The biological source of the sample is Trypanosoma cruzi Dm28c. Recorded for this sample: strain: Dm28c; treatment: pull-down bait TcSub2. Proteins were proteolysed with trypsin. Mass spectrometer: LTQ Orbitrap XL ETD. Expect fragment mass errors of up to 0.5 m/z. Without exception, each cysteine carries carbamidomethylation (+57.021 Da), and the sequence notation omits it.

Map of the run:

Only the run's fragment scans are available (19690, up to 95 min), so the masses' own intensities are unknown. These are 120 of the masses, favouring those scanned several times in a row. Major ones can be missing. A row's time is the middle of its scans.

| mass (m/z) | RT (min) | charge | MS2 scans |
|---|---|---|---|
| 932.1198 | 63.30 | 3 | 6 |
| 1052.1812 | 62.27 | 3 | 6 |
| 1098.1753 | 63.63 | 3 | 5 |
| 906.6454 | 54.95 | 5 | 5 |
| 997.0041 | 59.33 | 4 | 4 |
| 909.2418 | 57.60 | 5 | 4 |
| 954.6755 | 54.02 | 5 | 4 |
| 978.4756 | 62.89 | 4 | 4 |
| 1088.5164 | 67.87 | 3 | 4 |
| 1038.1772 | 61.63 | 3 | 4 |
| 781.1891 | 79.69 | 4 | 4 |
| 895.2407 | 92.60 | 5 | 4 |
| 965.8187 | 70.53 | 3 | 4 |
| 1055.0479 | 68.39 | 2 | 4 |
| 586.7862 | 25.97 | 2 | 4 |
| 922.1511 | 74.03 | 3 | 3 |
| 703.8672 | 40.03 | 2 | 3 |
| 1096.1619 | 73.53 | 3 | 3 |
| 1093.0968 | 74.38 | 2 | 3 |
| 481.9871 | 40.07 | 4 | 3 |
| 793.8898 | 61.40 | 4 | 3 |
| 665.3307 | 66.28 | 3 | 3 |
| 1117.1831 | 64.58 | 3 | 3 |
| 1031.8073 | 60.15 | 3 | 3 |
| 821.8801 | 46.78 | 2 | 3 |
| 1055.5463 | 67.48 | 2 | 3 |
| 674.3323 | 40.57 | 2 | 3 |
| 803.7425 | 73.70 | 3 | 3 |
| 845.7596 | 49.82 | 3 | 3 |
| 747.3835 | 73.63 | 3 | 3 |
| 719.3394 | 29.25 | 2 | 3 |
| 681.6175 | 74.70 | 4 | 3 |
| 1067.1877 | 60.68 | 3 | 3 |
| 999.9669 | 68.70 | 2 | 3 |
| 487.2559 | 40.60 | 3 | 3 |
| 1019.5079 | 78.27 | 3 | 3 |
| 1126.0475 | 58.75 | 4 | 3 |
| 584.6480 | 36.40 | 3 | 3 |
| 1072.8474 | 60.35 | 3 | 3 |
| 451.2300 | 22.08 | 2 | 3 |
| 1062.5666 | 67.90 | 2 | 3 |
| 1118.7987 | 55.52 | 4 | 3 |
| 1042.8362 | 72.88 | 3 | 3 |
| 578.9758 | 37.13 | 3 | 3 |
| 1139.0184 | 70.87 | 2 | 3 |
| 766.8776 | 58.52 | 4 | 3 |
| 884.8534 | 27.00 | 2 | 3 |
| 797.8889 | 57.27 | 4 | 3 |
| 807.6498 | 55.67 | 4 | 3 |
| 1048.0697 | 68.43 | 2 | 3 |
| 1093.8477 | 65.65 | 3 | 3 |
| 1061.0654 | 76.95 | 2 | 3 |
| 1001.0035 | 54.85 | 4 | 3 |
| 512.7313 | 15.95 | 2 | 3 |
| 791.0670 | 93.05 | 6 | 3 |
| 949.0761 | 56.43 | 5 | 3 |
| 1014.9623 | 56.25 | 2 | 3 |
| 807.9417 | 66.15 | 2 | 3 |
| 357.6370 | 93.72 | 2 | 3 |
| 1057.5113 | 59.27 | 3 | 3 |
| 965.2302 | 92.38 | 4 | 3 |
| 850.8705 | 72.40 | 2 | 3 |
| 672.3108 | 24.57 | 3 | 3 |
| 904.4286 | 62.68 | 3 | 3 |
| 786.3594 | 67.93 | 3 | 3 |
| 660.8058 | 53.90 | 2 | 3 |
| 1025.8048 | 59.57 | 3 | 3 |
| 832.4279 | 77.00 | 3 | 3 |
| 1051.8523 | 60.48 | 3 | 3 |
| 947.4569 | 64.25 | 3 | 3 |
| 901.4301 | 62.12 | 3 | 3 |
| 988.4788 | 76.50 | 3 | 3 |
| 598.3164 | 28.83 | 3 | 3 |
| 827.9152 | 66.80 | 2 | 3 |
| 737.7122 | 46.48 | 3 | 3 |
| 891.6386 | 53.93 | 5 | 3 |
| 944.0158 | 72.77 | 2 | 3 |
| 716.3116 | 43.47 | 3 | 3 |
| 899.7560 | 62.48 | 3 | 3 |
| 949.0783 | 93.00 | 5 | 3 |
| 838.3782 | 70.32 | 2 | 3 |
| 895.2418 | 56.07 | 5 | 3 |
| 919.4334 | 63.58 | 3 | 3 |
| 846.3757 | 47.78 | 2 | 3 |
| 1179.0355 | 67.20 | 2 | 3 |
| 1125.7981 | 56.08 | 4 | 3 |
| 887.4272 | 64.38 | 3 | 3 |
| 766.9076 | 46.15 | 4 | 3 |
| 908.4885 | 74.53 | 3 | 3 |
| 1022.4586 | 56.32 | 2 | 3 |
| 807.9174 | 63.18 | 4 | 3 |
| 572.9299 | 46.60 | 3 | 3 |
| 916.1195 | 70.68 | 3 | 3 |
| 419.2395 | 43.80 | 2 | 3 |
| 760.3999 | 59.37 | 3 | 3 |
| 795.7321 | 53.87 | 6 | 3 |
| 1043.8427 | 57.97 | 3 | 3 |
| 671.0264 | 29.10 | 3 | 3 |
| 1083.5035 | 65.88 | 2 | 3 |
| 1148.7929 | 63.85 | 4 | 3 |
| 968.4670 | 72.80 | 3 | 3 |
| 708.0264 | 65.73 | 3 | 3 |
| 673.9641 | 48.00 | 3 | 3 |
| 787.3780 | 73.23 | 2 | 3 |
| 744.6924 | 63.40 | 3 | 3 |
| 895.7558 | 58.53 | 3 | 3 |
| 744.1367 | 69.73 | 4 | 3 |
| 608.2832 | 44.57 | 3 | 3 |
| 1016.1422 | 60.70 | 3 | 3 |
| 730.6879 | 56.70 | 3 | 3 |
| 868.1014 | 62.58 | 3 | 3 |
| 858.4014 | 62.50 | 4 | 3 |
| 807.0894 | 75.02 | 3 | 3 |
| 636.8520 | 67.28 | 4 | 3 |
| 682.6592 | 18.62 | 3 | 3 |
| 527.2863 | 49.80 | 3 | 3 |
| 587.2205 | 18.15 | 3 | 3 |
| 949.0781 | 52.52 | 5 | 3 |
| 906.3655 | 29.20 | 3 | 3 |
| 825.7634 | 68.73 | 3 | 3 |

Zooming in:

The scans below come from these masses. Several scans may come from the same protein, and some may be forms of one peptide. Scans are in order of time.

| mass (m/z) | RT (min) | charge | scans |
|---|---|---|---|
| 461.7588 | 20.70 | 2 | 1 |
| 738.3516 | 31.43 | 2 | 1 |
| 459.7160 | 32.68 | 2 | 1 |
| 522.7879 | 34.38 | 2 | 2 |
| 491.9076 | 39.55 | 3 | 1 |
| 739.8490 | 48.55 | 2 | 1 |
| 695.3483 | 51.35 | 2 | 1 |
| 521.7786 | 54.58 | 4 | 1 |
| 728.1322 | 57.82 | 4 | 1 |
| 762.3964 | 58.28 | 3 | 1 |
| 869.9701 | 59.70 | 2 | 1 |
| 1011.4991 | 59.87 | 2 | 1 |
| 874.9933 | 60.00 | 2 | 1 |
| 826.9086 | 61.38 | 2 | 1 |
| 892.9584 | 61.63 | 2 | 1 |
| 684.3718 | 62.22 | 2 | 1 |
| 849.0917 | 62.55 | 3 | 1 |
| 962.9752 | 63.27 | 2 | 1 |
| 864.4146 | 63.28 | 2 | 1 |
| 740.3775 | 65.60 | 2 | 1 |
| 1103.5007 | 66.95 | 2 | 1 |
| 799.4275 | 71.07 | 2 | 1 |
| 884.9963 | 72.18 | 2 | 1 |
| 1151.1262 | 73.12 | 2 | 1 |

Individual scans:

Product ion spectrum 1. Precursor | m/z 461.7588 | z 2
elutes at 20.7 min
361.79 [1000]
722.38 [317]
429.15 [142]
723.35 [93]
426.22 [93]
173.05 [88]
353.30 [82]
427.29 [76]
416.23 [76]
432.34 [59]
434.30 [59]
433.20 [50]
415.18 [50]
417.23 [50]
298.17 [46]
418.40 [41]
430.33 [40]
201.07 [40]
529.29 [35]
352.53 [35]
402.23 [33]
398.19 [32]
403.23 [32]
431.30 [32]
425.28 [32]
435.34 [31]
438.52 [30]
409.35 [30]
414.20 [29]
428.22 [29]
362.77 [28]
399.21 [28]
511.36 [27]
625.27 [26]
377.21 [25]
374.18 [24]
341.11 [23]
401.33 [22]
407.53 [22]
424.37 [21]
Peptide candidates:
- SIPNHQVK: strong, 95%
Source protein: Ribosomal L18ae/LX protein domain (ECC02_006405, A0A7J6Y2F1)
Fragment matches:
361.79 [1000] "y(6)++"
722.38 [317] "y(6)+"
429.15 [142] "?"
723.35 [93] "y(6)+ iso1"
426.22 [93] "?"
173.05 [88] "a(2)+"
353.30 [82] "?"
427.29 [76] "?"
416.23 [76] "?"
432.34 [59] "?"
434.30 [59] "?"
433.20 [50] "?"
415.18 [50] "?"
417.23 [50] "?"
298.17 [46] "b(3)+"
418.40 [41] "?"
430.33 [40] "?"
201.07 [40] "b(2)+"
529.29 [35] "?"
352.53 [35] "?"
402.23 [33] "?"
398.19 [32] "?"
403.23 [32] "?"
431.30 [32] "?"
425.28 [32] "?"
435.34 [31] "?"
438.52 [30] "?"
409.35 [30] "?"
414.20 [29] "?"
428.22 [29] "?"
362.77 [28] "?"
399.21 [28] "?"
511.36 [27] "y(4)+"
625.27 [26] "y(5)+"
377.21 [25] "?"
374.18 [24] "y(3)+"
341.11 [23] "?"
401.33 [22] "?"
407.53 [22] "?"
424.37 [21] "?"

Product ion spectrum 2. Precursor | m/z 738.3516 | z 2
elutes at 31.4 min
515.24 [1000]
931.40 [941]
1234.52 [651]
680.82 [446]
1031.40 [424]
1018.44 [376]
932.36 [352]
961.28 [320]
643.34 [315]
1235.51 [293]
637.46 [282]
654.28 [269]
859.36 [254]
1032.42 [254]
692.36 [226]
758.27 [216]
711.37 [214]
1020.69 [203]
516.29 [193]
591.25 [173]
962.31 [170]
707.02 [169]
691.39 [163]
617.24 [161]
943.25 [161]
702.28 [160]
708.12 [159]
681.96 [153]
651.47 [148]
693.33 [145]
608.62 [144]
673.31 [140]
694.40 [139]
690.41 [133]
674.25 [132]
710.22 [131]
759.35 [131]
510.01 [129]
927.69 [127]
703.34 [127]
Peptide candidates:
- IQSESPGSVETDAR: strong, 90%
Source protein: MIF4G domain-containing protein (TCDM_03311, V5BTU8)
Fragment matches:
515.24 [1000] "?"
931.40 [941] "y(9)+"
1234.52 [651] "y(12)+"
680.82 [446] "?"
1031.40 [424] "?"
1018.44 [376] "y(10)+"
932.36 [352] "y(9)+ iso1"
961.28 [320] "?"
643.34 [315] "?"
1235.51 [293] "y(12)+ iso1"
637.46 [282] "?"
654.28 [269] "?"
859.36 [254] "?"
1032.42 [254] "?"
692.36 [226] "?"
758.27 [216] "?"
711.37 [214] "?"
1020.69 [203] "?"
516.29 [193] "?"
591.25 [173] "y(5)+"
962.31 [170] "?"
707.02 [169] "?"
691.39 [163] "?"
617.24 [161] "?"
943.25 [161] "?"
702.28 [160] "?"
708.12 [159] "?"
681.96 [153] "?"
651.47 [148] "?"
693.33 [145] "?"
608.62 [144] "?"
673.31 [140] "?"
694.40 [139] "?"
690.41 [133] "y(6)+"
674.25 [132] "?"
710.22 [131] "?"
759.35 [131] "?"
510.01 [129] "y(10)++"
927.69 [127] "?"
703.34 [127] "?"

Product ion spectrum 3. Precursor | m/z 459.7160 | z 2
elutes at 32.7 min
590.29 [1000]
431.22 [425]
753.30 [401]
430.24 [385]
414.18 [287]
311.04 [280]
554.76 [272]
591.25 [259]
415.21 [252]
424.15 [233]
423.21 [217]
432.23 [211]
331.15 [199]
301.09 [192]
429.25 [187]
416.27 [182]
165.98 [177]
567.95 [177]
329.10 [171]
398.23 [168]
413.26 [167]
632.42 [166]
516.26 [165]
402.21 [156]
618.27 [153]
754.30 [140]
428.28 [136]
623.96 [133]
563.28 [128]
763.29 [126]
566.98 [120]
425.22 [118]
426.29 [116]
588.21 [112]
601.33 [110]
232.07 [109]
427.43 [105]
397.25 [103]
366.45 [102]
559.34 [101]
Peptide candidates:
- (+27.99)-HYCVVGR: strong, 90%
Source protein: Ribosomal L18ae/LX protein domain (ECC02_006405, A0A7J6Y2F1)
Fragment matches:
590.29 [1000] "y(5)+"
431.22 [425] "?"
753.30 [401] "y(6)+"
430.24 [385] "y(4)+"
414.18 [287] "?"
311.04 [280] "b(2)-H2O+"
554.76 [272] "?"
591.25 [259] "y(5)+ iso1"
415.21 [252] "?"
424.15 [233] "?"
423.21 [217] "?"
432.23 [211] "?"
331.15 [199] "y(3)+"
301.09 [192] "a(2)+"
429.25 [187] "?"
416.27 [182] "?"
165.98 [177] "b(1)+"
567.95 [177] "?"
329.10 [171] "b(2)+"
398.23 [168] "?"
413.26 [167] "y(4)-NH3+"
632.42 [166] "?"
516.26 [165] "?"
402.21 [156] "?"
618.27 [153] "?"
754.30 [140] "y(6)+ iso1"
428.28 [136] "?"
623.96 [133] "?"
563.28 [128] "?"
763.29 [126] "?"
566.98 [120] "?"
425.22 [118] "?"
426.29 [116] "?"
588.21 [112] "b(4)+"
601.33 [110] "?"
232.07 [109] "y(2)+"
427.43 [105] "?"
397.25 [103] "?"
366.45 [102] "?"
559.34 [101] "?"

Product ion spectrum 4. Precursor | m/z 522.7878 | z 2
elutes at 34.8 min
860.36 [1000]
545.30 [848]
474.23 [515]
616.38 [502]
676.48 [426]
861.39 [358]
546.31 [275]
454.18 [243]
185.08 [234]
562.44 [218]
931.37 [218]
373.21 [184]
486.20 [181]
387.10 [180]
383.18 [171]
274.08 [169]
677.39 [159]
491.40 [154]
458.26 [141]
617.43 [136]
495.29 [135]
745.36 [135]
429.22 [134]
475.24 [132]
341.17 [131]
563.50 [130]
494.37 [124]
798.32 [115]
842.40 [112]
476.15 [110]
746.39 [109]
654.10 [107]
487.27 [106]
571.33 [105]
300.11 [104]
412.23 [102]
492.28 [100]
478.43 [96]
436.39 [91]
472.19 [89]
Peptide candidates:
- TTPSSPSLVR: very strong, 99%
Source protein: Reverse transcriptase domain-containing protein (C3747_129g129, A0A2V2WAG5)
Fragment matches:
860.36 [1000] "?"
545.30 [848] "?"
474.23 [515] "y(4)+"
616.38 [502] "?"
676.48 [426] "?"
861.39 [358] "?"
546.31 [275] "?"
454.18 [243] "?"
185.08 [234] "b(2)-H2O+"
562.44 [218] "?"
931.37 [218] "?"
373.21 [184] "y(7)++"
486.20 [181] "?"
387.10 [180] "b(4)+"
383.18 [171] "?"
274.08 [169] "y(2)+"
677.39 [159] "?"
491.40 [154] "?"
458.26 [141] "?"
617.43 [136] "?"
495.29 [135] "?"
745.36 [135] "y(7)+"
429.22 [134] "?"
475.24 [132] "y(4)+ iso1"
341.17 [131] "?"
563.50 [130] "?"
494.37 [124] "?"
798.32 [115] "?"
842.40 [112] "y(8)+"
476.15 [110] "?"
746.39 [109] "?"
654.10 [107] "?"
487.27 [106] "?"
571.33 [105] "y(5)+"
300.11 [104] "b(3)+"
412.23 [102] "?"
492.28 [100] "?"
478.43 [96] "?"
436.39 [91] "?"
472.19 [89] "y(9)++"

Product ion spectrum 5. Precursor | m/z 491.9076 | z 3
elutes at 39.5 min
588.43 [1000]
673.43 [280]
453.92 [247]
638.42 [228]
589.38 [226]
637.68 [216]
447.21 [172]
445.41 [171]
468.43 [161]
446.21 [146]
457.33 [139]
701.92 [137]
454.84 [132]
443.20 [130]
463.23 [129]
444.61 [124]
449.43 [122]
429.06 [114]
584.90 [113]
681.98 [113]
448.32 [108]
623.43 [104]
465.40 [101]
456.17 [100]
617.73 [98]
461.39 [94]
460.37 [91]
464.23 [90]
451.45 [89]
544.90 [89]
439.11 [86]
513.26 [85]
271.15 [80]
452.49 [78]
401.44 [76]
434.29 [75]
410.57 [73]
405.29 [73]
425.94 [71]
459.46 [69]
Peptide candidates:
- AGAVSQAYHDLAS(+27.99)R: moderate, 65%
- AGAVS(+27.99)QAYHDLASR: very weak, 5%
Positional isomers that this scan does not fully resolve.
Source protein: Ribosomal L18ae/LX protein domain (ECC02_006405, A0A7J6Y2F1), if the peptide is right
Fragment matches, taking the likeliest candidate:
588.43 [1000] "y(10)++"
673.43 [280] "y(12)++"
453.92 [247] "?"
638.42 [228] "?"
589.38 [226] "?"
637.68 [216] "?"
447.21 [172] "?"
445.41 [171] "y(7)++"
468.43 [161] "?"
446.21 [146] "?"
457.33 [139] "?"
701.92 [137] "y(13)++"
454.84 [132] "?"
443.20 [130] "b(9)++"
463.23 [129] "?"
444.61 [124] "?"
449.43 [122] "?"
429.06 [114] "?"
584.90 [113] "?"
681.98 [113] "?"
448.32 [108] "?"
623.43 [104] "?"
465.40 [101] "?"
456.17 [100] "?"
617.73 [98] "?"
461.39 [94] "?"
460.37 [91] "?"
464.23 [90] "?"
451.45 [89] "?"
544.90 [89] "y(9)++"
439.11 [86] "?"
513.26 [85] "?"
271.15 [80] "a(4)+"
452.49 [78] "?"
401.44 [76] "?"
434.29 [75] "b(9)-H2O++"
410.57 [73] "?"
405.29 [73] "?"
425.94 [71] "?"
459.46 [69] "?"

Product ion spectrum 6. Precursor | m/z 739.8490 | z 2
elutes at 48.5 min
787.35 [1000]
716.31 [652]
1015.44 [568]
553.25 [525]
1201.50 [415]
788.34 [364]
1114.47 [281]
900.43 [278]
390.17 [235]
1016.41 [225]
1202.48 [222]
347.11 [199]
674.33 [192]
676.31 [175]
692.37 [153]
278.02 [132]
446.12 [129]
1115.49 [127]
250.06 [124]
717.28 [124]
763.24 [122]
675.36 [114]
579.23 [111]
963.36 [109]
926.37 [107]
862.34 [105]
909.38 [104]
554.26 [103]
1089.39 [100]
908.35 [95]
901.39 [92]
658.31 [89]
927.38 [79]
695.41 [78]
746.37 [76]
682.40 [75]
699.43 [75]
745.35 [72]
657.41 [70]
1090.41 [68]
Peptide candidates:
- NYSVDIAYYSQR: very strong, 99%
Source protein: Ribosomal L18ae/LX protein domain (ECC02_006405, A0A7J6Y2F1)
Fragment matches:
787.35 [1000] "y(6)+"
716.31 [652] "y(5)+"
1015.44 [568] "y(8)+"
553.25 [525] "y(4)+"
1201.50 [415] "y(10)+"
788.34 [364] "y(6)+ iso1"
1114.47 [281] "y(9)+"
900.43 [278] "y(7)+"
390.17 [235] "y(3)+"
1016.41 [225] "y(8)+ iso1"
1202.48 [222] "y(10)+ iso1"
347.11 [199] "b(3)-H2O+"
674.33 [192] "?"
676.31 [175] "?"
692.37 [153] "b(6)+"
278.02 [132] "b(2)+"
446.12 [129] "b(4)-H2O+"
1115.49 [127] "y(9)+ iso1"
250.06 [124] "a(2)+"
717.28 [124] "y(5)+ iso1"
763.24 [122] "b(7)+"
675.36 [114] "?"
579.23 [111] "b(5)+"
963.36 [109] "?"
926.37 [107] "b(8)+"
862.34 [105] "?"
909.38 [104] "b(8)-NH3+"
554.26 [103] "y(4)+ iso1"
1089.39 [100] "b(9)+"
908.35 [95] "b(8)-H2O+"
901.39 [92] "y(7)+ iso1"
658.31 [89] "?"
927.38 [79] "b(8)+ iso1"
695.41 [78] "?"
746.37 [76] "b(7)-NH3+"
682.40 [75] "?"
699.43 [75] "y(5)-NH3+"
745.35 [72] "b(7)-H2O+"
657.41 [70] "?"
1090.41 [68] "b(9)+ iso1"

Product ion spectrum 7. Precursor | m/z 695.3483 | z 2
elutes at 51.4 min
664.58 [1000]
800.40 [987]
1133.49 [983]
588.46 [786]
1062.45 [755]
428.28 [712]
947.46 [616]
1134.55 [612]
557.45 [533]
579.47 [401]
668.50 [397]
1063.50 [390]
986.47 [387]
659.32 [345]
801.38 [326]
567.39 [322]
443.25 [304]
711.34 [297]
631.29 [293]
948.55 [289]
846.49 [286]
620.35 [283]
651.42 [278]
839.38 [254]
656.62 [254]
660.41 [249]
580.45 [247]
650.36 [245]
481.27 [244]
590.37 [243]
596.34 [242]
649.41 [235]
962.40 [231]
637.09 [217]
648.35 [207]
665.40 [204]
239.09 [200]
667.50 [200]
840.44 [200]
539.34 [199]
Peptide candidates:
- VDIDFNEEPIAK: very strong, 99%
Source protein: Aconitate hydratase (TCDM_02343, V5B6G9)
Fragment matches:
664.58 [1000] "?"
800.40 [987] "y(7)+"
1133.49 [983] "?"
588.46 [786] "y(10)++"
1062.45 [755] "y(9)+"
428.28 [712] "y(4)+"
947.46 [616] "y(8)+"
1134.55 [612] "?"
557.45 [533] "y(5)+"
579.47 [401] "?"
668.50 [397] "?"
1063.50 [390] "y(9)+ iso1"
986.47 [387] "?"
659.32 [345] "?"
801.38 [326] "y(7)+ iso1"
567.39 [322] "?"
443.25 [304] "b(4)+"
711.34 [297] "?"
631.29 [293] "?"
948.55 [289] "y(8)+ iso1"
846.49 [286] "?"
620.35 [283] "?"
651.42 [278] "?"
839.38 [254] "?"
656.62 [254] "?"
660.41 [249] "?"
580.45 [247] "?"
650.36 [245] "?"
481.27 [244] "?"
590.37 [243] "b(5)+"
596.34 [242] "?"
649.41 [235] "?"
962.40 [231] "b(8)+"
637.09 [217] "?"
648.35 [207] "?"
665.40 [204] "?"
239.09 [200] "?"
667.50 [200] "?"
840.44 [200] "?"
539.34 [199] "y(5)-H2O+"

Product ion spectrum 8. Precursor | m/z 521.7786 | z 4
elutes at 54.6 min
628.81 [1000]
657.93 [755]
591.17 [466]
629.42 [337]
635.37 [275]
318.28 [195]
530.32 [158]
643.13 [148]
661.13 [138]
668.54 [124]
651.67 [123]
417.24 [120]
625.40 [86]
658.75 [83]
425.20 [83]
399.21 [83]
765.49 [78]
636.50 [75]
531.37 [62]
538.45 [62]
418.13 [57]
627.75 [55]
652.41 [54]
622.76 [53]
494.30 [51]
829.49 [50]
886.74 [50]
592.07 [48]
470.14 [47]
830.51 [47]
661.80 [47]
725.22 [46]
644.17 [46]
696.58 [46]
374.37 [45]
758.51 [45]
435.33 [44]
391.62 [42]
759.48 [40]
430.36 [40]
Peptide candidates:
- LSISEYHASNLSFPLLHR: very strong, 99%
Source protein: Ribosomal L18ae/LX protein domain (ECC02_006405, A0A7J6Y2F1)
Fragment matches:
628.81 [1000] "y(16)+++"
657.93 [755] "y(17)+++"
591.17 [466] "y(15)+++"
629.42 [337] "?"
635.37 [275] "y(5)+"
318.28 [195] "y(5)++"
530.32 [158] "b(5)+"
643.13 [148] "?"
661.13 [138] "?"
668.54 [124] "?"
651.67 [123] "b(12)++ or y(17)-H2O+++"
417.24 [120] "?"
625.40 [86] "?"
658.75 [83] "?"
425.20 [83] "y(3)+"
399.21 [83] "?"
765.49 [78] "?"
636.50 [75] "y(5)+ iso1"
531.37 [62] "b(5)+ iso1"
538.45 [62] "y(4)+"
418.13 [57] "?"
627.75 [55] "?"
652.41 [54] "?"
622.76 [53] "?"
494.30 [51] "?"
829.49 [50] "?"
886.74 [50] "?"
592.07 [48] "?"
470.14 [47] "?"
830.51 [47] "?"
661.80 [47] "?"
725.22 [46] "?"
644.17 [46] "?"
696.58 [46] "y(12)++"
374.37 [45] "?"
758.51 [45] "?"
435.33 [44] "?"
391.62 [42] "?"
759.48 [40] "?"
430.36 [40] "?"

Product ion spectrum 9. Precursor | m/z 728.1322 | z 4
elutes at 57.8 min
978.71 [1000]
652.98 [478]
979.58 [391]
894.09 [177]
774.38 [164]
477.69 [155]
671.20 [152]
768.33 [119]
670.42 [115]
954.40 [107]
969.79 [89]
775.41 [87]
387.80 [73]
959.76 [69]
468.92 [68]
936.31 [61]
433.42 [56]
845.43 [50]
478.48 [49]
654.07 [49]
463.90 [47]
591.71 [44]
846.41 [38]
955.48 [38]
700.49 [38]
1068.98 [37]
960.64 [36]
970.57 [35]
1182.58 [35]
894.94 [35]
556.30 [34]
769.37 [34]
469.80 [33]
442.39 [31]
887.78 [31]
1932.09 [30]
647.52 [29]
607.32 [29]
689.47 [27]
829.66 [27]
Peptide candidates:
- ETPSEKNPAPTVYKFEVFAPNFVVAK: strong, 90%
Source protein: Ribosomal L18ae/LX protein domain (ECC02_006405, A0A7J6Y2F1)
Fragment matches:
978.71 [1000] "y(17)++"
652.98 [478] "y(17)+++"
979.58 [391] "?"
894.09 [177] "y(24)+++"
774.38 [164] "y(7)+"
477.69 [155] "b(9)++"
671.20 [152] "?"
768.33 [119] "b(7)-H2O+"
670.42 [115] "y(18)-H2O+++"
954.40 [107] "b(9)+"
969.79 [89] "y(17)-H2O++"
775.41 [87] "y(7)+ iso1"
387.80 [73] "y(7)++"
959.76 [69] "b(17)++"
468.92 [68] "?"
936.31 [61] "b(9)-H2O+"
433.42 [56] "?"
845.43 [50] "?"
478.48 [49] "?"
654.07 [49] "?"
463.90 [47] "?"
591.71 [44] "?"
846.41 [38] "?"
955.48 [38] "b(9)+ iso1"
700.49 [38] "?"
1068.98 [37] "b(19)++"
960.64 [36] "?"
970.57 [35] "?"
1182.58 [35] "?"
894.94 [35] "?"
556.30 [34] "?"
769.37 [34] "?"
469.80 [33] "?"
442.39 [31] "b(8)++"
887.78 [31] "?"
1932.09 [30] "?"
647.52 [29] "?"
607.32 [29] "?"
689.47 [27] "?"
829.66 [27] "?"

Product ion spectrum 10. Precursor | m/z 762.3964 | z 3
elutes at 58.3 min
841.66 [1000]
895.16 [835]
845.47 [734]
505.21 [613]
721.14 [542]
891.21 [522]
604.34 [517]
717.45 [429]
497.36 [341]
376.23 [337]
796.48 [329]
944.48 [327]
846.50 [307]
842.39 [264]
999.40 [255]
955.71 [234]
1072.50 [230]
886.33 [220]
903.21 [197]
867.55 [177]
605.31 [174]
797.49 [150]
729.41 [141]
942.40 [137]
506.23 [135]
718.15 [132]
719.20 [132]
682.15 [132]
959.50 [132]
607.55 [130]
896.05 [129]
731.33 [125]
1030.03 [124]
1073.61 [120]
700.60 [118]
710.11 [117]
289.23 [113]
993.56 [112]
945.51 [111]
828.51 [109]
Peptide candidates:
- SLLTEM(+15.99)LSVSYVVDEEGIKR as its M+1 isotope: moderate, 75%
Fragment matches:
841.66 [1000] "b(15)++"
895.16 [835] "?"
845.47 [734] "?"
505.21 [613] "?"
721.14 [542] "?"
891.21 [522] "b(8)+"
604.34 [517] "y(10)++"
717.45 [429] "?"
497.36 [341] "?"
376.23 [337] "?"
796.48 [329] "?"
944.48 [327] "?"
846.50 [307] "?"
842.39 [264] "?"
999.40 [255] "?"
955.71 [234] "?"
1072.50 [230] "?"
886.33 [220] "?"
903.21 [197] "?"
867.55 [177] "?"
605.31 [174] "?"
797.49 [150] "?"
729.41 [141] "?"
942.40 [137] "?"
506.23 [135] "?"
718.15 [132] "?"
719.20 [132] "?"
682.15 [132] "?"
959.50 [132] "?"
607.55 [130] "?"
896.05 [129] "?"
731.33 [125] "y(6)+"
1030.03 [124] "?"
1073.61 [120] "?"
700.60 [118] "?"
710.11 [117] "?"
289.23 [113] "?"
993.56 [112] "?"
945.51 [111] "?"
828.51 [109] "y(7)-H2O+"

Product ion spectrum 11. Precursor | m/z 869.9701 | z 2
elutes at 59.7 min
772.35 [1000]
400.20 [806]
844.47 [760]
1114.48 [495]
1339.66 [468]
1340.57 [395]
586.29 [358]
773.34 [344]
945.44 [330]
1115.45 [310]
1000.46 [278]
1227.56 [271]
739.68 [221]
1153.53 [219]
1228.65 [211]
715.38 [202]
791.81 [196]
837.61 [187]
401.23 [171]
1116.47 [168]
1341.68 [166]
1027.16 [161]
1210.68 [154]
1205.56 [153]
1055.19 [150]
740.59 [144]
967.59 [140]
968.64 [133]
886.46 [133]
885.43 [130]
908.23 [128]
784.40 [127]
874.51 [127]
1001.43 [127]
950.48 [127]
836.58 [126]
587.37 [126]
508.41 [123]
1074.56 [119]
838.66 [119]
Peptide candidates:
- LVVSLINDIGEGEPAGR: very strong, 99%
Source protein: MIF4G domain-containing protein (TCDM_03311, V5BTU8)
Fragment matches:
772.35 [1000] "y(8)+"
400.20 [806] "y(4)+"
844.47 [760] "?"
1114.48 [495] "y(11)+"
1339.66 [468] "b(13)+"
1340.57 [395] "?"
586.29 [358] "y(6)+"
773.34 [344] "y(8)+ iso1"
945.44 [330] "?"
1115.45 [310] "y(11)+ iso1"
1000.46 [278] "y(10)+"
1227.56 [271] "y(12)+"
739.68 [221] "?"
1153.53 [219] "b(11)+"
1228.65 [211] "y(12)+ iso1"
715.38 [202] "y(7)+"
791.81 [196] "?"
837.61 [187] "?"
401.23 [171] "y(4)+ iso1"
1116.47 [168] "?"
1341.68 [166] "?"
1027.16 [161] "?"
1210.68 [154] "b(12)+"
1205.56 [153] "?"
1055.19 [150] "?"
740.59 [144] "?"
967.59 [140] "b(9)+"
968.64 [133] "?"
886.46 [133] "?"
885.43 [130] "y(9)+"
908.23 [128] "?"
784.40 [127] "?"
874.51 [127] "?"
1001.43 [127] "y(10)+ iso1"
950.48 [127] "b(9)-NH3+"
836.58 [126] "?"
587.37 [126] "y(6)+ iso1"
508.41 [123] "?"
1074.56 [119] "?"
838.66 [119] "?"

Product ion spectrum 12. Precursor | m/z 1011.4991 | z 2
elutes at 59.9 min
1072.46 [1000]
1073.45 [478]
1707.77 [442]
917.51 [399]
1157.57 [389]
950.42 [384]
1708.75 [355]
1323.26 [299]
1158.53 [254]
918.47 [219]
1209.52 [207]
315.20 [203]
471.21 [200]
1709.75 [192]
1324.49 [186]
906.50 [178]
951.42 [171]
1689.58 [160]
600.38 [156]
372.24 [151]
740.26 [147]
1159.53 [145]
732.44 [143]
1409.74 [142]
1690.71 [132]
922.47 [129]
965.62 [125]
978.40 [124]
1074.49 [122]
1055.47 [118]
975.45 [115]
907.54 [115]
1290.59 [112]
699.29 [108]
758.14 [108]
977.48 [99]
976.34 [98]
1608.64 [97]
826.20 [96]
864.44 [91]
Peptide candidates:
- (-17.03)-QFIVEVNHPGWCGTVPAK: very strong, 99%
Source protein: 40S ribosomal protein S24 (Tc00.1047053507681.150, Q4DW38)
Fragment matches:
1072.46 [1000] "y(10)+"
1073.45 [478] "y(10)+ iso1"
1707.77 [442] "b(15)+"
917.51 [399] "?"
1157.57 [389] "?"
950.42 [384] "b(8)+"
1708.75 [355] "b(15)+ iso1"
1323.26 [299] "?"
1158.53 [254] "?"
918.47 [219] "y(8)+"
1209.52 [207] "y(11)+"
315.20 [203] "y(3)+"
471.21 [200] "b(4)+"
1709.75 [192] "?"
1324.49 [186] "?"
906.50 [178] "?"
951.42 [171] "b(8)+ iso1"
1689.58 [160] "?"
600.38 [156] "b(5)+"
372.24 [151] "b(3)+"
740.26 [147] "?"
1159.53 [145] "?"
732.44 [143] "y(7)+"
1409.74 [142] "?"
1690.71 [132] "?"
922.47 [129] "a(8)+"
965.62 [125] "?"
978.40 [124] "?"
1074.49 [122] "?"
1055.47 [118] "y(10)-NH3+"
975.45 [115] "y(9)+"
907.54 [115] "?"
1290.59 [112] "b(11)+"
699.29 [108] "b(6)+"
758.14 [108] "?"
977.48 [99] "?"
976.34 [98] "?"
1608.64 [97] "b(14)+"
826.20 [96] "y(15)++"
864.44 [91] "?"

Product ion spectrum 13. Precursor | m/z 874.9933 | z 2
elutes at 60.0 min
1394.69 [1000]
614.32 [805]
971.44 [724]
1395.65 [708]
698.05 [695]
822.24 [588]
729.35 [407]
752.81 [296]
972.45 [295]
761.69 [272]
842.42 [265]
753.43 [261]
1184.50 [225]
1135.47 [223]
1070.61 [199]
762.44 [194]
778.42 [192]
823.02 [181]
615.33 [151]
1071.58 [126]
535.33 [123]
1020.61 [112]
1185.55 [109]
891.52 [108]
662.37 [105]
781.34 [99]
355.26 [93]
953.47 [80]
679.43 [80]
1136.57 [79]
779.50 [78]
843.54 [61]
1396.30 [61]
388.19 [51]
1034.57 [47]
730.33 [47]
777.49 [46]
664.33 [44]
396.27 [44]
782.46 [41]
Peptide candidates: unidentified

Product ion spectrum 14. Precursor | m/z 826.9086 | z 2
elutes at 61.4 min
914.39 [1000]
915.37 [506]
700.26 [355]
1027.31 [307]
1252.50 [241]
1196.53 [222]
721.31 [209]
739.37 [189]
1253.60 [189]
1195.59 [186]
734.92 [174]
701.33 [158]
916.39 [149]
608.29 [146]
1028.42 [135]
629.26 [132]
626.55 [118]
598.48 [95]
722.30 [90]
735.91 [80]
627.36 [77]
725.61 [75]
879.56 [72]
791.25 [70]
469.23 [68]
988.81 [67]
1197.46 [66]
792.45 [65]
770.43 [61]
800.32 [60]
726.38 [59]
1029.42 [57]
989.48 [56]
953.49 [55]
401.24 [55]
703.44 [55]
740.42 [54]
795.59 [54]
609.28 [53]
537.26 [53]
Peptide candidates:
- IATDGPAIVDACFFR: very strong, 99%
Source protein: U5 snRNP-specific 40 kDa protein (TCDM_07842, V5BDN5)
Fragment matches:
914.39 [1000] "y(7)+"
915.37 [506] "y(7)+ iso1"
700.26 [355] "y(5)+"
1027.31 [307] "y(8)+"
1252.50 [241] "y(11)+"
1196.53 [222] "?"
721.31 [209] "b(8)-H2O+"
739.37 [189] "b(8)+"
1253.60 [189] "y(11)+ iso1"
1195.59 [186] "y(10)+"
734.92 [174] "y(13)++"
701.33 [158] "y(5)+ iso1"
916.39 [149] "?"
608.29 [146] "b(7)-H2O+"
1028.42 [135] "y(8)+ iso1"
629.26 [132] "y(4)+"
626.55 [118] "?"
598.48 [95] "y(10)++"
722.30 [90] "b(8)-H2O+ iso1"
735.91 [80] "?"
627.36 [77] "?"
725.61 [75] "?"
879.56 [72] "?"
791.25 [70] "?"
469.23 [68] "y(3)+"
988.81 [67] "?"
1197.46 [66] "?"
792.45 [65] "?"
770.43 [61] "y(14)++"
800.32 [60] "?"
726.38 [59] "?"
1029.42 [57] "?"
989.48 [56] "?"
953.49 [55] "b(10)+"
401.24 [55] "b(4)+"
703.44 [55] "?"
740.42 [54] "b(8)+ iso1"
795.59 [54] "?"
609.28 [53] "?"
537.26 [53] "b(6)-H2O+"

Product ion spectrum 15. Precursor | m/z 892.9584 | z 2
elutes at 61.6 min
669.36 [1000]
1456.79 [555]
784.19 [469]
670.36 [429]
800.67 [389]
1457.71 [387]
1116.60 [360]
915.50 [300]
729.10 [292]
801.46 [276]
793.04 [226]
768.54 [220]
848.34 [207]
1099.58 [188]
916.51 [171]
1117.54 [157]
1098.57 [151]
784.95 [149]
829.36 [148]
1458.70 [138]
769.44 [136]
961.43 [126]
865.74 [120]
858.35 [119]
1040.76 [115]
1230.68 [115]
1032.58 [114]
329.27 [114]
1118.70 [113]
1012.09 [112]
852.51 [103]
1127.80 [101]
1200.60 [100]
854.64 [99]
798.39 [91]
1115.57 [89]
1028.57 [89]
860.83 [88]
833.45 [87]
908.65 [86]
Peptide candidates:
- SIQPEDSIFVPYYVK: very strong, 99%
Source protein: MIF4G domain-containing protein (TCDM_03311, V5BTU8)
Fragment matches:
669.36 [1000] "y(5)+"
1456.79 [555] "y(12)+"
784.19 [469] "?"
670.36 [429] "?"
800.67 [389] "?"
1457.71 [387] "y(12)+ iso1"
1116.60 [360] "b(10)+"
915.50 [300] "y(7)+"
729.10 [292] "y(12)++"
801.46 [276] "?"
793.04 [226] "y(13)++"
768.54 [220] "y(6)+"
848.34 [207] "?"
1099.58 [188] "b(10)-NH3+"
916.51 [171] "y(7)+ iso1"
1117.54 [157] "b(10)+ iso1"
1098.57 [151] "b(10)-H2O+"
784.95 [149] "?"
829.36 [148] "?"
1458.70 [138] "?"
769.44 [136] "y(6)+ iso1"
961.43 [126] "?"
865.74 [120] "?"
858.35 [119] "?"
1040.76 [115] "?"
1230.68 [115] "y(10)+"
1032.58 [114] "?"
329.27 [114] "b(3)+"
1118.70 [113] "?"
1012.09 [112] "?"
852.51 [103] "b(8)-H2O+"
1127.80 [101] "?"
1200.60 [100] "?"
854.64 [99] "?"
798.39 [91] "?"
1115.57 [89] "y(9)+"
1028.57 [89] "y(8)+"
860.83 [88] "?"
833.45 [87] "?"
908.65 [86] "?"

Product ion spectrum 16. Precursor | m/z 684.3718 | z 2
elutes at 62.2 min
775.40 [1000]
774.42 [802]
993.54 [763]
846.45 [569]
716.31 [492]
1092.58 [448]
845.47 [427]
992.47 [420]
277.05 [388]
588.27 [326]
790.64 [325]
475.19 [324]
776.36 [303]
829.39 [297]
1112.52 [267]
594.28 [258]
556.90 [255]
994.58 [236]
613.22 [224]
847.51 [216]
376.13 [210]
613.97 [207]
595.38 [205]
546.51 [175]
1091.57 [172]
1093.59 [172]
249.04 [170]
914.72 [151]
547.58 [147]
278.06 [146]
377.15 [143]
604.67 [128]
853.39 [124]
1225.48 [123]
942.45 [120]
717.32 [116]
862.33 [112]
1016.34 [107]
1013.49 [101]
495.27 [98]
Peptide candidates:
- FEVFAPNFVVAK: strong, 90%
Source protein: Ribosomal L18ae/LX protein domain (ECC02_006405, A0A7J6Y2F1)
Fragment matches:
775.40 [1000] "?"
774.42 [802] "y(7)+"
993.54 [763] "?"
846.45 [569] "?"
716.31 [492] "?"
1092.58 [448] "?"
845.47 [427] "y(8)+"
992.47 [420] "y(9)+"
277.05 [388] "b(2)+"
588.27 [326] "?"
790.64 [325] "?"
475.19 [324] "?"
776.36 [303] "?"
829.39 [297] "?"
1112.52 [267] "?"
594.28 [258] "b(5)+"
556.90 [255] "?"
994.58 [236] "?"
613.22 [224] "?"
847.51 [216] "?"
376.13 [210] "b(3)+"
613.97 [207] "?"
595.38 [205] "?"
546.51 [175] "y(10)++"
1091.57 [172] "y(10)+"
1093.59 [172] "?"
249.04 [170] "a(2)+"
914.72 [151] "?"
547.58 [147] "?"
278.06 [146] "?"
377.15 [143] "?"
604.67 [128] "?"
853.39 [124] "?"
1225.48 [123] "?"
942.45 [120] "?"
717.32 [116] "?"
862.33 [112] "?"
1016.34 [107] "?"
1013.49 [101] "?"
495.27 [98] "a(4)+"

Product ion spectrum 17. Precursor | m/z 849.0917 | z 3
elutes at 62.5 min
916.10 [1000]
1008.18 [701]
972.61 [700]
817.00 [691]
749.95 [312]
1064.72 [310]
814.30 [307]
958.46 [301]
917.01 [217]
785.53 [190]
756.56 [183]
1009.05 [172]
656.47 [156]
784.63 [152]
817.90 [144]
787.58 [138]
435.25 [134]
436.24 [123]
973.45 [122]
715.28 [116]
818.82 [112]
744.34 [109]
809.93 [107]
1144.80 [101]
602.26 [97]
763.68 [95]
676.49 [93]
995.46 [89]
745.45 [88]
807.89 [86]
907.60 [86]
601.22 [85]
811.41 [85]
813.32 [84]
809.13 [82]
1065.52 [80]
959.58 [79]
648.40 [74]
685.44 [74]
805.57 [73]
Peptide candidates:
- DAACLALFGDSITTDHISPAGTIAK: strong, 90%
Source protein: Aconitate hydratase (TCDM_02343, V5B6G9)
Fragment matches:
916.10 [1000] "y(18)++"
1008.18 [701] "y(20)++"
972.61 [700] "y(19)++"
817.00 [691] "?"
749.95 [312] "?"
1064.72 [310] "y(21)++"
814.30 [307] "y(16)++"
958.46 [301] "?"
917.01 [217] "?"
785.53 [190] "?"
756.56 [183] "y(15)++"
1009.05 [172] "?"
656.47 [156] "y(13)++"
784.63 [152] "?"
817.90 [144] "?"
787.58 [138] "?"
435.25 [134] "?"
436.24 [123] "?"
973.45 [122] "?"
715.28 [116] "b(7)+"
818.82 [112] "?"
744.34 [109] "y(8)+"
809.93 [107] "?"
1144.80 [101] "y(22)++"
602.26 [97] "b(6)+"
763.68 [95] "y(22)+++"
676.49 [93] "?"
995.46 [89] "?"
745.45 [88] "?"
807.89 [86] "?"
907.60 [86] "?"
601.22 [85] "?"
811.41 [85] "?"
813.32 [84] "?"
809.13 [82] "?"
1065.52 [80] "?"
959.58 [79] "?"
648.40 [74] "?"
685.44 [74] "?"
805.57 [73] "?"

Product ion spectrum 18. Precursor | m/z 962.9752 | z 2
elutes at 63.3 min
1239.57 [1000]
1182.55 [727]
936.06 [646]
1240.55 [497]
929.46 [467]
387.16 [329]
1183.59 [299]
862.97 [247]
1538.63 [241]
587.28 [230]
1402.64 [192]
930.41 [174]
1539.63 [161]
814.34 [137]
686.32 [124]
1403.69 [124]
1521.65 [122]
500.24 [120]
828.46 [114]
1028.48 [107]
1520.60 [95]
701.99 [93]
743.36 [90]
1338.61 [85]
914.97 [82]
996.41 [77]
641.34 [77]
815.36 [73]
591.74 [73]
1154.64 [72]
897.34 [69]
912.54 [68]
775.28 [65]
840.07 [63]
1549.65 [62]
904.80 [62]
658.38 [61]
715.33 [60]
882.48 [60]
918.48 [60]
Peptide candidates:
- FVEFYGPGVDNLSLPDR: very strong, 99%
Source protein: Aconitate hydratase (TCDM_02343, V5B6G9)
Fragment matches:
1239.57 [1000] "y(12)+"
1182.55 [727] "y(11)+"
936.06 [646] "?"
1240.55 [497] "y(12)+ iso1"
929.46 [467] "y(8)+"
387.16 [329] "y(3)+"
1183.59 [299] "y(11)+ iso1"
862.97 [247] "?"
1538.63 [241] "b(14)+"
587.28 [230] "y(5)+"
1402.64 [192] "y(13)+"
930.41 [174] "y(8)+ iso1"
1539.63 [161] "b(14)+ iso1"
814.34 [137] "y(7)+"
686.32 [124] "b(5)+"
1403.69 [124] "y(13)+ iso1"
1521.65 [122] "b(14)-NH3+"
500.24 [120] "y(4)+"
828.46 [114] "?"
1028.48 [107] "y(9)+"
1520.60 [95] "b(14)-H2O+"
701.99 [93] "y(13)++"
743.36 [90] "b(6)+"
1338.61 [85] "b(12)+"
914.97 [82] "?"
996.41 [77] "b(9)+"
641.34 [77] "?"
815.36 [73] "y(7)+ iso1"
591.74 [73] "y(11)++"
1154.64 [72] "?"
897.34 [69] "b(8)+"
912.54 [68] "y(8)-NH3+"
775.28 [65] "y(14)++"
840.07 [63] "y(15)++"
1549.65 [62] "y(14)+"
904.80 [62] "?"
658.38 [61] "a(5)+"
715.33 [60] "a(6)+"
882.48 [60] "?"
918.48 [60] "?"

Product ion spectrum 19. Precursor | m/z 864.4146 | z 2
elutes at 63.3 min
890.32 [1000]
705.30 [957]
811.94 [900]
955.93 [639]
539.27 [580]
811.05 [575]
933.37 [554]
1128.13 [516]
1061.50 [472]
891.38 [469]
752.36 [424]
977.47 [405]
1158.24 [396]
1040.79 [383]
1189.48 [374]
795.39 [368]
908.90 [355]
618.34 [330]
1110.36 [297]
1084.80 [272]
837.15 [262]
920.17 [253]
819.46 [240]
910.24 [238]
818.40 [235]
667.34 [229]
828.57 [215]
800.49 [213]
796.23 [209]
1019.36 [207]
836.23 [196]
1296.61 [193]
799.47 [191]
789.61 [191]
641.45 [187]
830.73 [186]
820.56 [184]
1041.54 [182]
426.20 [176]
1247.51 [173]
Peptide candidates: not identified

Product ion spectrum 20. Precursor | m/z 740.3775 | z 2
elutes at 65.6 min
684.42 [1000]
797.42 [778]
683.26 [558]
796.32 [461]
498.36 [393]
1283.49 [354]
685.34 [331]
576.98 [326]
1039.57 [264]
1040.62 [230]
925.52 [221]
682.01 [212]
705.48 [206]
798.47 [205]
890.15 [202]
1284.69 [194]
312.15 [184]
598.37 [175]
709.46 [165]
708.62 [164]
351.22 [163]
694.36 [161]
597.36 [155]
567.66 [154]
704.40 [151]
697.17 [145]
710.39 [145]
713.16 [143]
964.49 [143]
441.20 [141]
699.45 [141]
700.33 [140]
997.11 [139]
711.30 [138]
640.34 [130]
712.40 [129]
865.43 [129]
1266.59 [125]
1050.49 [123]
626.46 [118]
Peptide candidates:
- (+26.02)-VADENQISVFGFK: strong, 85%
Source protein: 40S ribosomal protein S24 (Tc00.1047053507681.150, Q4DW38)
Fragment matches:
684.42 [1000] "y(6)+"
797.42 [778] "y(7)+"
683.26 [558] "b(6)+"
796.32 [461] "b(7)+"
498.36 [393] "y(4)+"
1283.49 [354] "y(11)+"
685.34 [331] "y(6)+ iso1"
576.98 [326] "?"
1039.57 [264] "y(9)+"
1040.62 [230] "?"
925.52 [221] "y(8)+"
682.01 [212] "?"
705.48 [206] "?"
798.47 [205] "y(7)+ iso1"
890.15 [202] "?"
1284.69 [194] "y(11)+ iso1"
312.15 [184] "b(3)+"
598.37 [175] "?"
709.46 [165] "?"
708.62 [164] "?"
351.22 [163] "y(3)+"
694.36 [161] "?"
597.36 [155] "y(5)+"
567.66 [154] "?"
704.40 [151] "?"
697.17 [145] "?"
710.39 [145] "?"
713.16 [143] "?"
964.49 [143] "b(9)-H2O+"
441.20 [141] "b(4)+"
699.45 [141] "?"
700.33 [140] "?"
997.11 [139] "?"
711.30 [138] "?"
640.34 [130] "?"
712.40 [129] "?"
865.43 [129] "b(8)-H2O+"
1266.59 [125] "y(11)-NH3+"
1050.49 [123] "?"
626.46 [118] "?"

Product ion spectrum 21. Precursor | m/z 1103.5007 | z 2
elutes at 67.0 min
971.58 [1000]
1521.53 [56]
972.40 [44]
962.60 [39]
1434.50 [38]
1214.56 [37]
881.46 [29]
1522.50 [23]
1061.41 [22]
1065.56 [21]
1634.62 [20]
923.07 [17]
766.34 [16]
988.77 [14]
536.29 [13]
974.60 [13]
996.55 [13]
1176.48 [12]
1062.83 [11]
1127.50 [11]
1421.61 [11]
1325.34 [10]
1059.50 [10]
Peptide candidates:
- YTPPLLSGYSMDDTEDVFR: very strong, 99%
Source protein: MIF4G domain-containing protein (TCDM_03311, V5BTU8)
Fragment matches:
971.58 [1000] "y(17)++"
1521.53 [56] "y(13)+"
972.40 [44] "?"
962.60 [39] "y(17)-H2O++"
1434.50 [38] "y(12)+"
1214.56 [37] "y(10)+"
881.46 [29] "y(7)+"
1522.50 [23] "y(13)+ iso1"
1061.41 [22] "b(10)-H2O+"
1065.56 [21] "?"
1634.62 [20] "y(14)+"
923.07 [17] "?"
766.34 [16] "y(6)+"
988.77 [14] "?"
536.29 [13] "y(4)+"
974.60 [13] "?"
996.55 [13] "?"
1176.48 [12] "?"
1062.83 [11] "?"
1127.50 [11] "?"
1421.61 [11] "?"
1325.34 [10] "?"
1059.50 [10] "?"

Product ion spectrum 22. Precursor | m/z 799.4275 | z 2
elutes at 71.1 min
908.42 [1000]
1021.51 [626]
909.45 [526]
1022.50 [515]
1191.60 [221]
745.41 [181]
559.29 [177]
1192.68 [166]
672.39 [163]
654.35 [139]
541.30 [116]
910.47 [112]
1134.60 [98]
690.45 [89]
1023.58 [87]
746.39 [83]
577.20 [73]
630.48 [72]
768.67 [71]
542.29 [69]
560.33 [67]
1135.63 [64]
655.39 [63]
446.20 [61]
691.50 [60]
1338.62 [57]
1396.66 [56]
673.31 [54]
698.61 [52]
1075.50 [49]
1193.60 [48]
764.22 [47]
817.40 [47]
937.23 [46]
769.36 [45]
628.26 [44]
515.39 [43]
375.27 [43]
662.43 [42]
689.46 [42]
Peptide candidates:
- TTGFGLIYDDLAALK: very strong, 99%
Source protein: 40S ribosomal protein S24 (Tc00.1047053507681.150, Q4DW38)
Fragment matches:
908.42 [1000] "y(8)+"
1021.51 [626] "y(9)+"
909.45 [526] "y(8)+ iso1"
1022.50 [515] "y(9)+ iso1"
1191.60 [221] "y(11)+"
745.41 [181] "y(7)+"
559.29 [177] "b(6)-H2O+"
1192.68 [166] "y(11)+ iso1"
672.39 [163] "b(7)-H2O+"
654.35 [139] "?"
541.30 [116] "?"
910.47 [112] "?"
1134.60 [98] "y(10)+"
690.45 [89] "b(7)+"
1023.58 [87] "?"
746.39 [83] "y(7)+ iso1"
577.20 [73] "b(6)+"
630.48 [72] "y(6)+"
768.67 [71] "?"
542.29 [69] "?"
560.33 [67] "b(6)-H2O+ iso1"
1135.63 [64] "y(10)+ iso1"
655.39 [63] "?"
446.20 [61] "b(5)-H2O+"
691.50 [60] "?"
1338.62 [57] "?"
1396.66 [56] "?"
673.31 [54] "b(7)-H2O+ iso1"
698.61 [52] "?"
1075.50 [49] "?"
1193.60 [48] "?"
764.22 [47] "?"
817.40 [47] "?"
937.23 [46] "?"
769.36 [45] "?"
628.26 [44] "?"
515.39 [43] "y(5)+"
375.27 [43] "?"
662.43 [42] "a(7)+"
689.46 [42] "y(13)-H2O++"

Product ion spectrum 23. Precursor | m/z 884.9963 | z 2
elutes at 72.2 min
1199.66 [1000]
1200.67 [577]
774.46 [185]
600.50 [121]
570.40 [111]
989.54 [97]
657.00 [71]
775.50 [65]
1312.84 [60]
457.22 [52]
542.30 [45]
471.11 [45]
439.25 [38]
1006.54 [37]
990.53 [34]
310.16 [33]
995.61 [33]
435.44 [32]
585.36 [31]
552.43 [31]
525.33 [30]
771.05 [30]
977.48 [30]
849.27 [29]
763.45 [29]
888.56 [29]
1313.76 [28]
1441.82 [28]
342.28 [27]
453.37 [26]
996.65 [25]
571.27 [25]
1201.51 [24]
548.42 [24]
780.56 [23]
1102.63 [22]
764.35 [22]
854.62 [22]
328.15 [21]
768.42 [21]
Peptide candidates:
- EVVELPLTNPELFLR: very strong, 99%
Source protein: 26S protease regulatory subunit (TCDM_00379, V5BSS5)
Fragment matches:
1199.66 [1000] "y(10)+"
1200.67 [577] "y(10)+ iso1"
774.46 [185] "y(6)+"
600.50 [121] "y(10)++"
570.40 [111] "b(5)+"
989.54 [97] "y(8)+"
657.00 [71] "y(11)++"
775.50 [65] "y(6)+ iso1"
1312.84 [60] "y(11)+"
457.22 [52] "b(4)+"
542.30 [45] "a(5)+"
471.11 [45] "?"
439.25 [38] "b(4)-H2O+"
1006.54 [37] "?"
990.53 [34] "y(8)+ iso1"
310.16 [33] "b(3)-H2O+"
995.61 [33] "b(9)+"
435.44 [32] "y(3)+"
585.36 [31] "?"
552.43 [31] "b(5)-H2O+"
525.33 [30] "?"
771.05 [30] "y(13)++"
977.48 [30] "b(9)-H2O+"
849.27 [29] "?"
763.45 [29] "b(7)-NH3+"
888.56 [29] "y(7)+"
1313.76 [28] "y(11)+ iso1"
1441.82 [28] "y(12)+"
342.28 [27] "?"
453.37 [26] "?"
996.65 [25] "b(9)+ iso1"
571.27 [25] "b(5)+ iso1"
1201.51 [24] "?"
548.42 [24] "y(4)+"
780.56 [23] "b(7)+"
1102.63 [22] "y(9)+"
764.35 [22] "?"
854.62 [22] "?"
328.15 [21] "b(3)+"
768.42 [21] "?"

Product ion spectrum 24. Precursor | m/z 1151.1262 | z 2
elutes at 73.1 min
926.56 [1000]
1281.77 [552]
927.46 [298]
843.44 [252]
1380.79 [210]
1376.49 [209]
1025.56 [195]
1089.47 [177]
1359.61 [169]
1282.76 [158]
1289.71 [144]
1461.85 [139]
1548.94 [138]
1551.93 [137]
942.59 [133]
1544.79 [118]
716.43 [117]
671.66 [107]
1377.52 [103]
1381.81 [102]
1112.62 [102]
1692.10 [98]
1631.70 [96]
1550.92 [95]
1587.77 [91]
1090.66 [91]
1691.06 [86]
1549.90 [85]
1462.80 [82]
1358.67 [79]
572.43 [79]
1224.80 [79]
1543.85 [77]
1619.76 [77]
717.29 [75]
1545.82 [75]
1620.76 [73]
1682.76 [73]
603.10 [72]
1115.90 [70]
Peptide candidates:
- VPITSIAASGDSIFVGDVLGNIR: strong, 90%
Source protein: U5 snRNP-specific 40 kDa protein (TCDM_07842, V5BDN5)
Fragment matches:
926.56 [1000] "?"
1281.77 [552] "?"
927.46 [298] "?"
843.44 [252] "y(8)+"
1380.79 [210] "?"
1376.49 [209] "?"
1025.56 [195] "?"
1089.47 [177] "y(10)+"
1359.61 [169] "b(14)+"
1282.76 [158] "?"
1289.71 [144] "y(12)+"
1461.85 [139] "y(14)+"
1548.94 [138] "y(15)+"
1551.93 [137] "?"
942.59 [133] "y(9)+"
1544.79 [118] "?"
716.43 [117] "?"
671.66 [107] "y(6)+"
1377.52 [103] "?"
1381.81 [102] "?"
1112.62 [102] "?"
1692.10 [98] "y(17)+ iso1"
1631.70 [96] "?"
1550.92 [95] "?"
1587.77 [91] "?"
1090.66 [91] "y(10)+ iso1"
1691.06 [86] "y(17)+"
1549.90 [85] "y(15)+ iso1"
1462.80 [82] "y(14)+ iso1"
1358.67 [79] "?"
572.43 [79] "y(5)+"
1224.80 [79] "?"
1543.85 [77] "?"
1619.76 [77] "y(16)+"
717.29 [75] "?"
1545.82 [75] "?"
1620.76 [73] "y(16)+ iso1"
1682.76 [73] "?"
603.10 [72] "?"
1115.90 [70] "?"

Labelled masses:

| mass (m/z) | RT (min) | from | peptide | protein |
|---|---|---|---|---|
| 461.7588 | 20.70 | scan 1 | SIPNHQVK | Ribosomal L18ae/LX protein domain (A0A7J6Y2F1) |
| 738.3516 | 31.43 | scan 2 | IQSESPGSVETDAR | MIF4G domain-containing protein (V5BTU8) |
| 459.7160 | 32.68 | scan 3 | (+27.99)-HYCVVGR | Ribosomal L18ae/LX protein domain (A0A7J6Y2F1) |
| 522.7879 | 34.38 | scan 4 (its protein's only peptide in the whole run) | TTPSSPSLVR | Reverse transcriptase domain-containing protein (A0A2V2WAG5) (rests on one peptide) |
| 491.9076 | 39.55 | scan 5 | AGAVSQAYHDLAS(+27.99)R (uncertain) | Ribosomal L18ae/LX protein domain (A0A7J6Y2F1), if the peptide is right |
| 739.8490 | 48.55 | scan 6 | NYSVDIAYYSQR | Ribosomal L18ae/LX protein domain (A0A7J6Y2F1) |
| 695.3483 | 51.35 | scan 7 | VDIDFNEEPIAK | Aconitate hydratase (V5B6G9) |
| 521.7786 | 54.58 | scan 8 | LSISEYHASNLSFPLLHR | Ribosomal L18ae/LX protein domain (A0A7J6Y2F1) |
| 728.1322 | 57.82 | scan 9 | ETPSEKNPAPTVYKFEVFAPNFVVAK | Ribosomal L18ae/LX protein domain (A0A7J6Y2F1) |
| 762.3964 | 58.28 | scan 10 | SLLTEM(+15.99)LSVSYVVDEEGIKR as its M+1 isotope (uncertain) | - |
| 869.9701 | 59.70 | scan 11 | LVVSLINDIGEGEPAGR | MIF4G domain-containing protein (V5BTU8) |
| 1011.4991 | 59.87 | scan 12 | (-17.03)-QFIVEVNHPGWCGTVPAK | 40S ribosomal protein S24 (Q4DW38) |
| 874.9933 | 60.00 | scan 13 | not assigned | - |
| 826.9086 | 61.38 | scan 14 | IATDGPAIVDACFFR | U5 snRNP-specific 40 kDa protein (V5BDN5) |
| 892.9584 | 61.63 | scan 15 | SIQPEDSIFVPYYVK | MIF4G domain-containing protein (V5BTU8) |
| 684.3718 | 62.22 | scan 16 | FEVFAPNFVVAK | Ribosomal L18ae/LX protein domain (A0A7J6Y2F1) |
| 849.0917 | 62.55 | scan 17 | DAACLALFGDSITTDHISPAGTIAK | Aconitate hydratase (V5B6G9) |
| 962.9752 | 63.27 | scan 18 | FVEFYGPGVDNLSLPDR | Aconitate hydratase (V5B6G9) |
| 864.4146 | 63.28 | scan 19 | not assigned | - |
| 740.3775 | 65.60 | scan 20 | (+26.02)-VADENQISVFGFK | 40S ribosomal protein S24 (Q4DW38) |
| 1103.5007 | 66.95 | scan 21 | YTPPLLSGYSMDDTEDVFR | MIF4G domain-containing protein (V5BTU8) |
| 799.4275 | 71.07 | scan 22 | TTGFGLIYDDLAALK | 40S ribosomal protein S24 (Q4DW38) |
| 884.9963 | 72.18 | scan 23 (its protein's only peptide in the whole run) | EVVELPLTNPELFLR | 26S protease regulatory subunit (V5BSS5) (rests on one peptide) |
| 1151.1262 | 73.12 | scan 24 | VPITSIAASGDSIFVGDVLGNIR | U5 snRNP-specific 40 kDa protein (V5BDN5) |

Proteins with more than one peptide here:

- Scans 1, 3, 6, 8, 9 and 16: 6 peptides of Ribosomal L18ae/LX protein domain (ECC02_006405, A0A7J6Y2F1). These scans cover residues 72-104, 139-150, 194-201 and 203-220 of its 243 residues. Scan 5 may belong here too.
- Scans 2, 11, 15 and 21: 4 peptides of MIF4G domain-containing protein (TCDM_03311, V5BTU8). These scans cover residues 193-224, 557-570 and 582-600 of its 738 residues.
- Scans 7, 17 and 18: 3 peptides of Aconitate hydratase (TCDM_02343, V5B6G9). These scans cover residues 289-305, 575-586 and 668-692 of its 956 residues.
- Scans 12, 20 and 22: 3 peptides of 40S ribosomal protein S24 (Tc00.1047053507681.150, Q4DW38). These scans cover residues 27-44, 56-68 and 76-90 of its 137 residues.
- Scans 14 and 24: 2 peptides of U5 snRNP-specific 40 kDa protein (TCDM_07842, V5BDN5). These scans cover residues 68-82 and 162-184 of its 323 residues.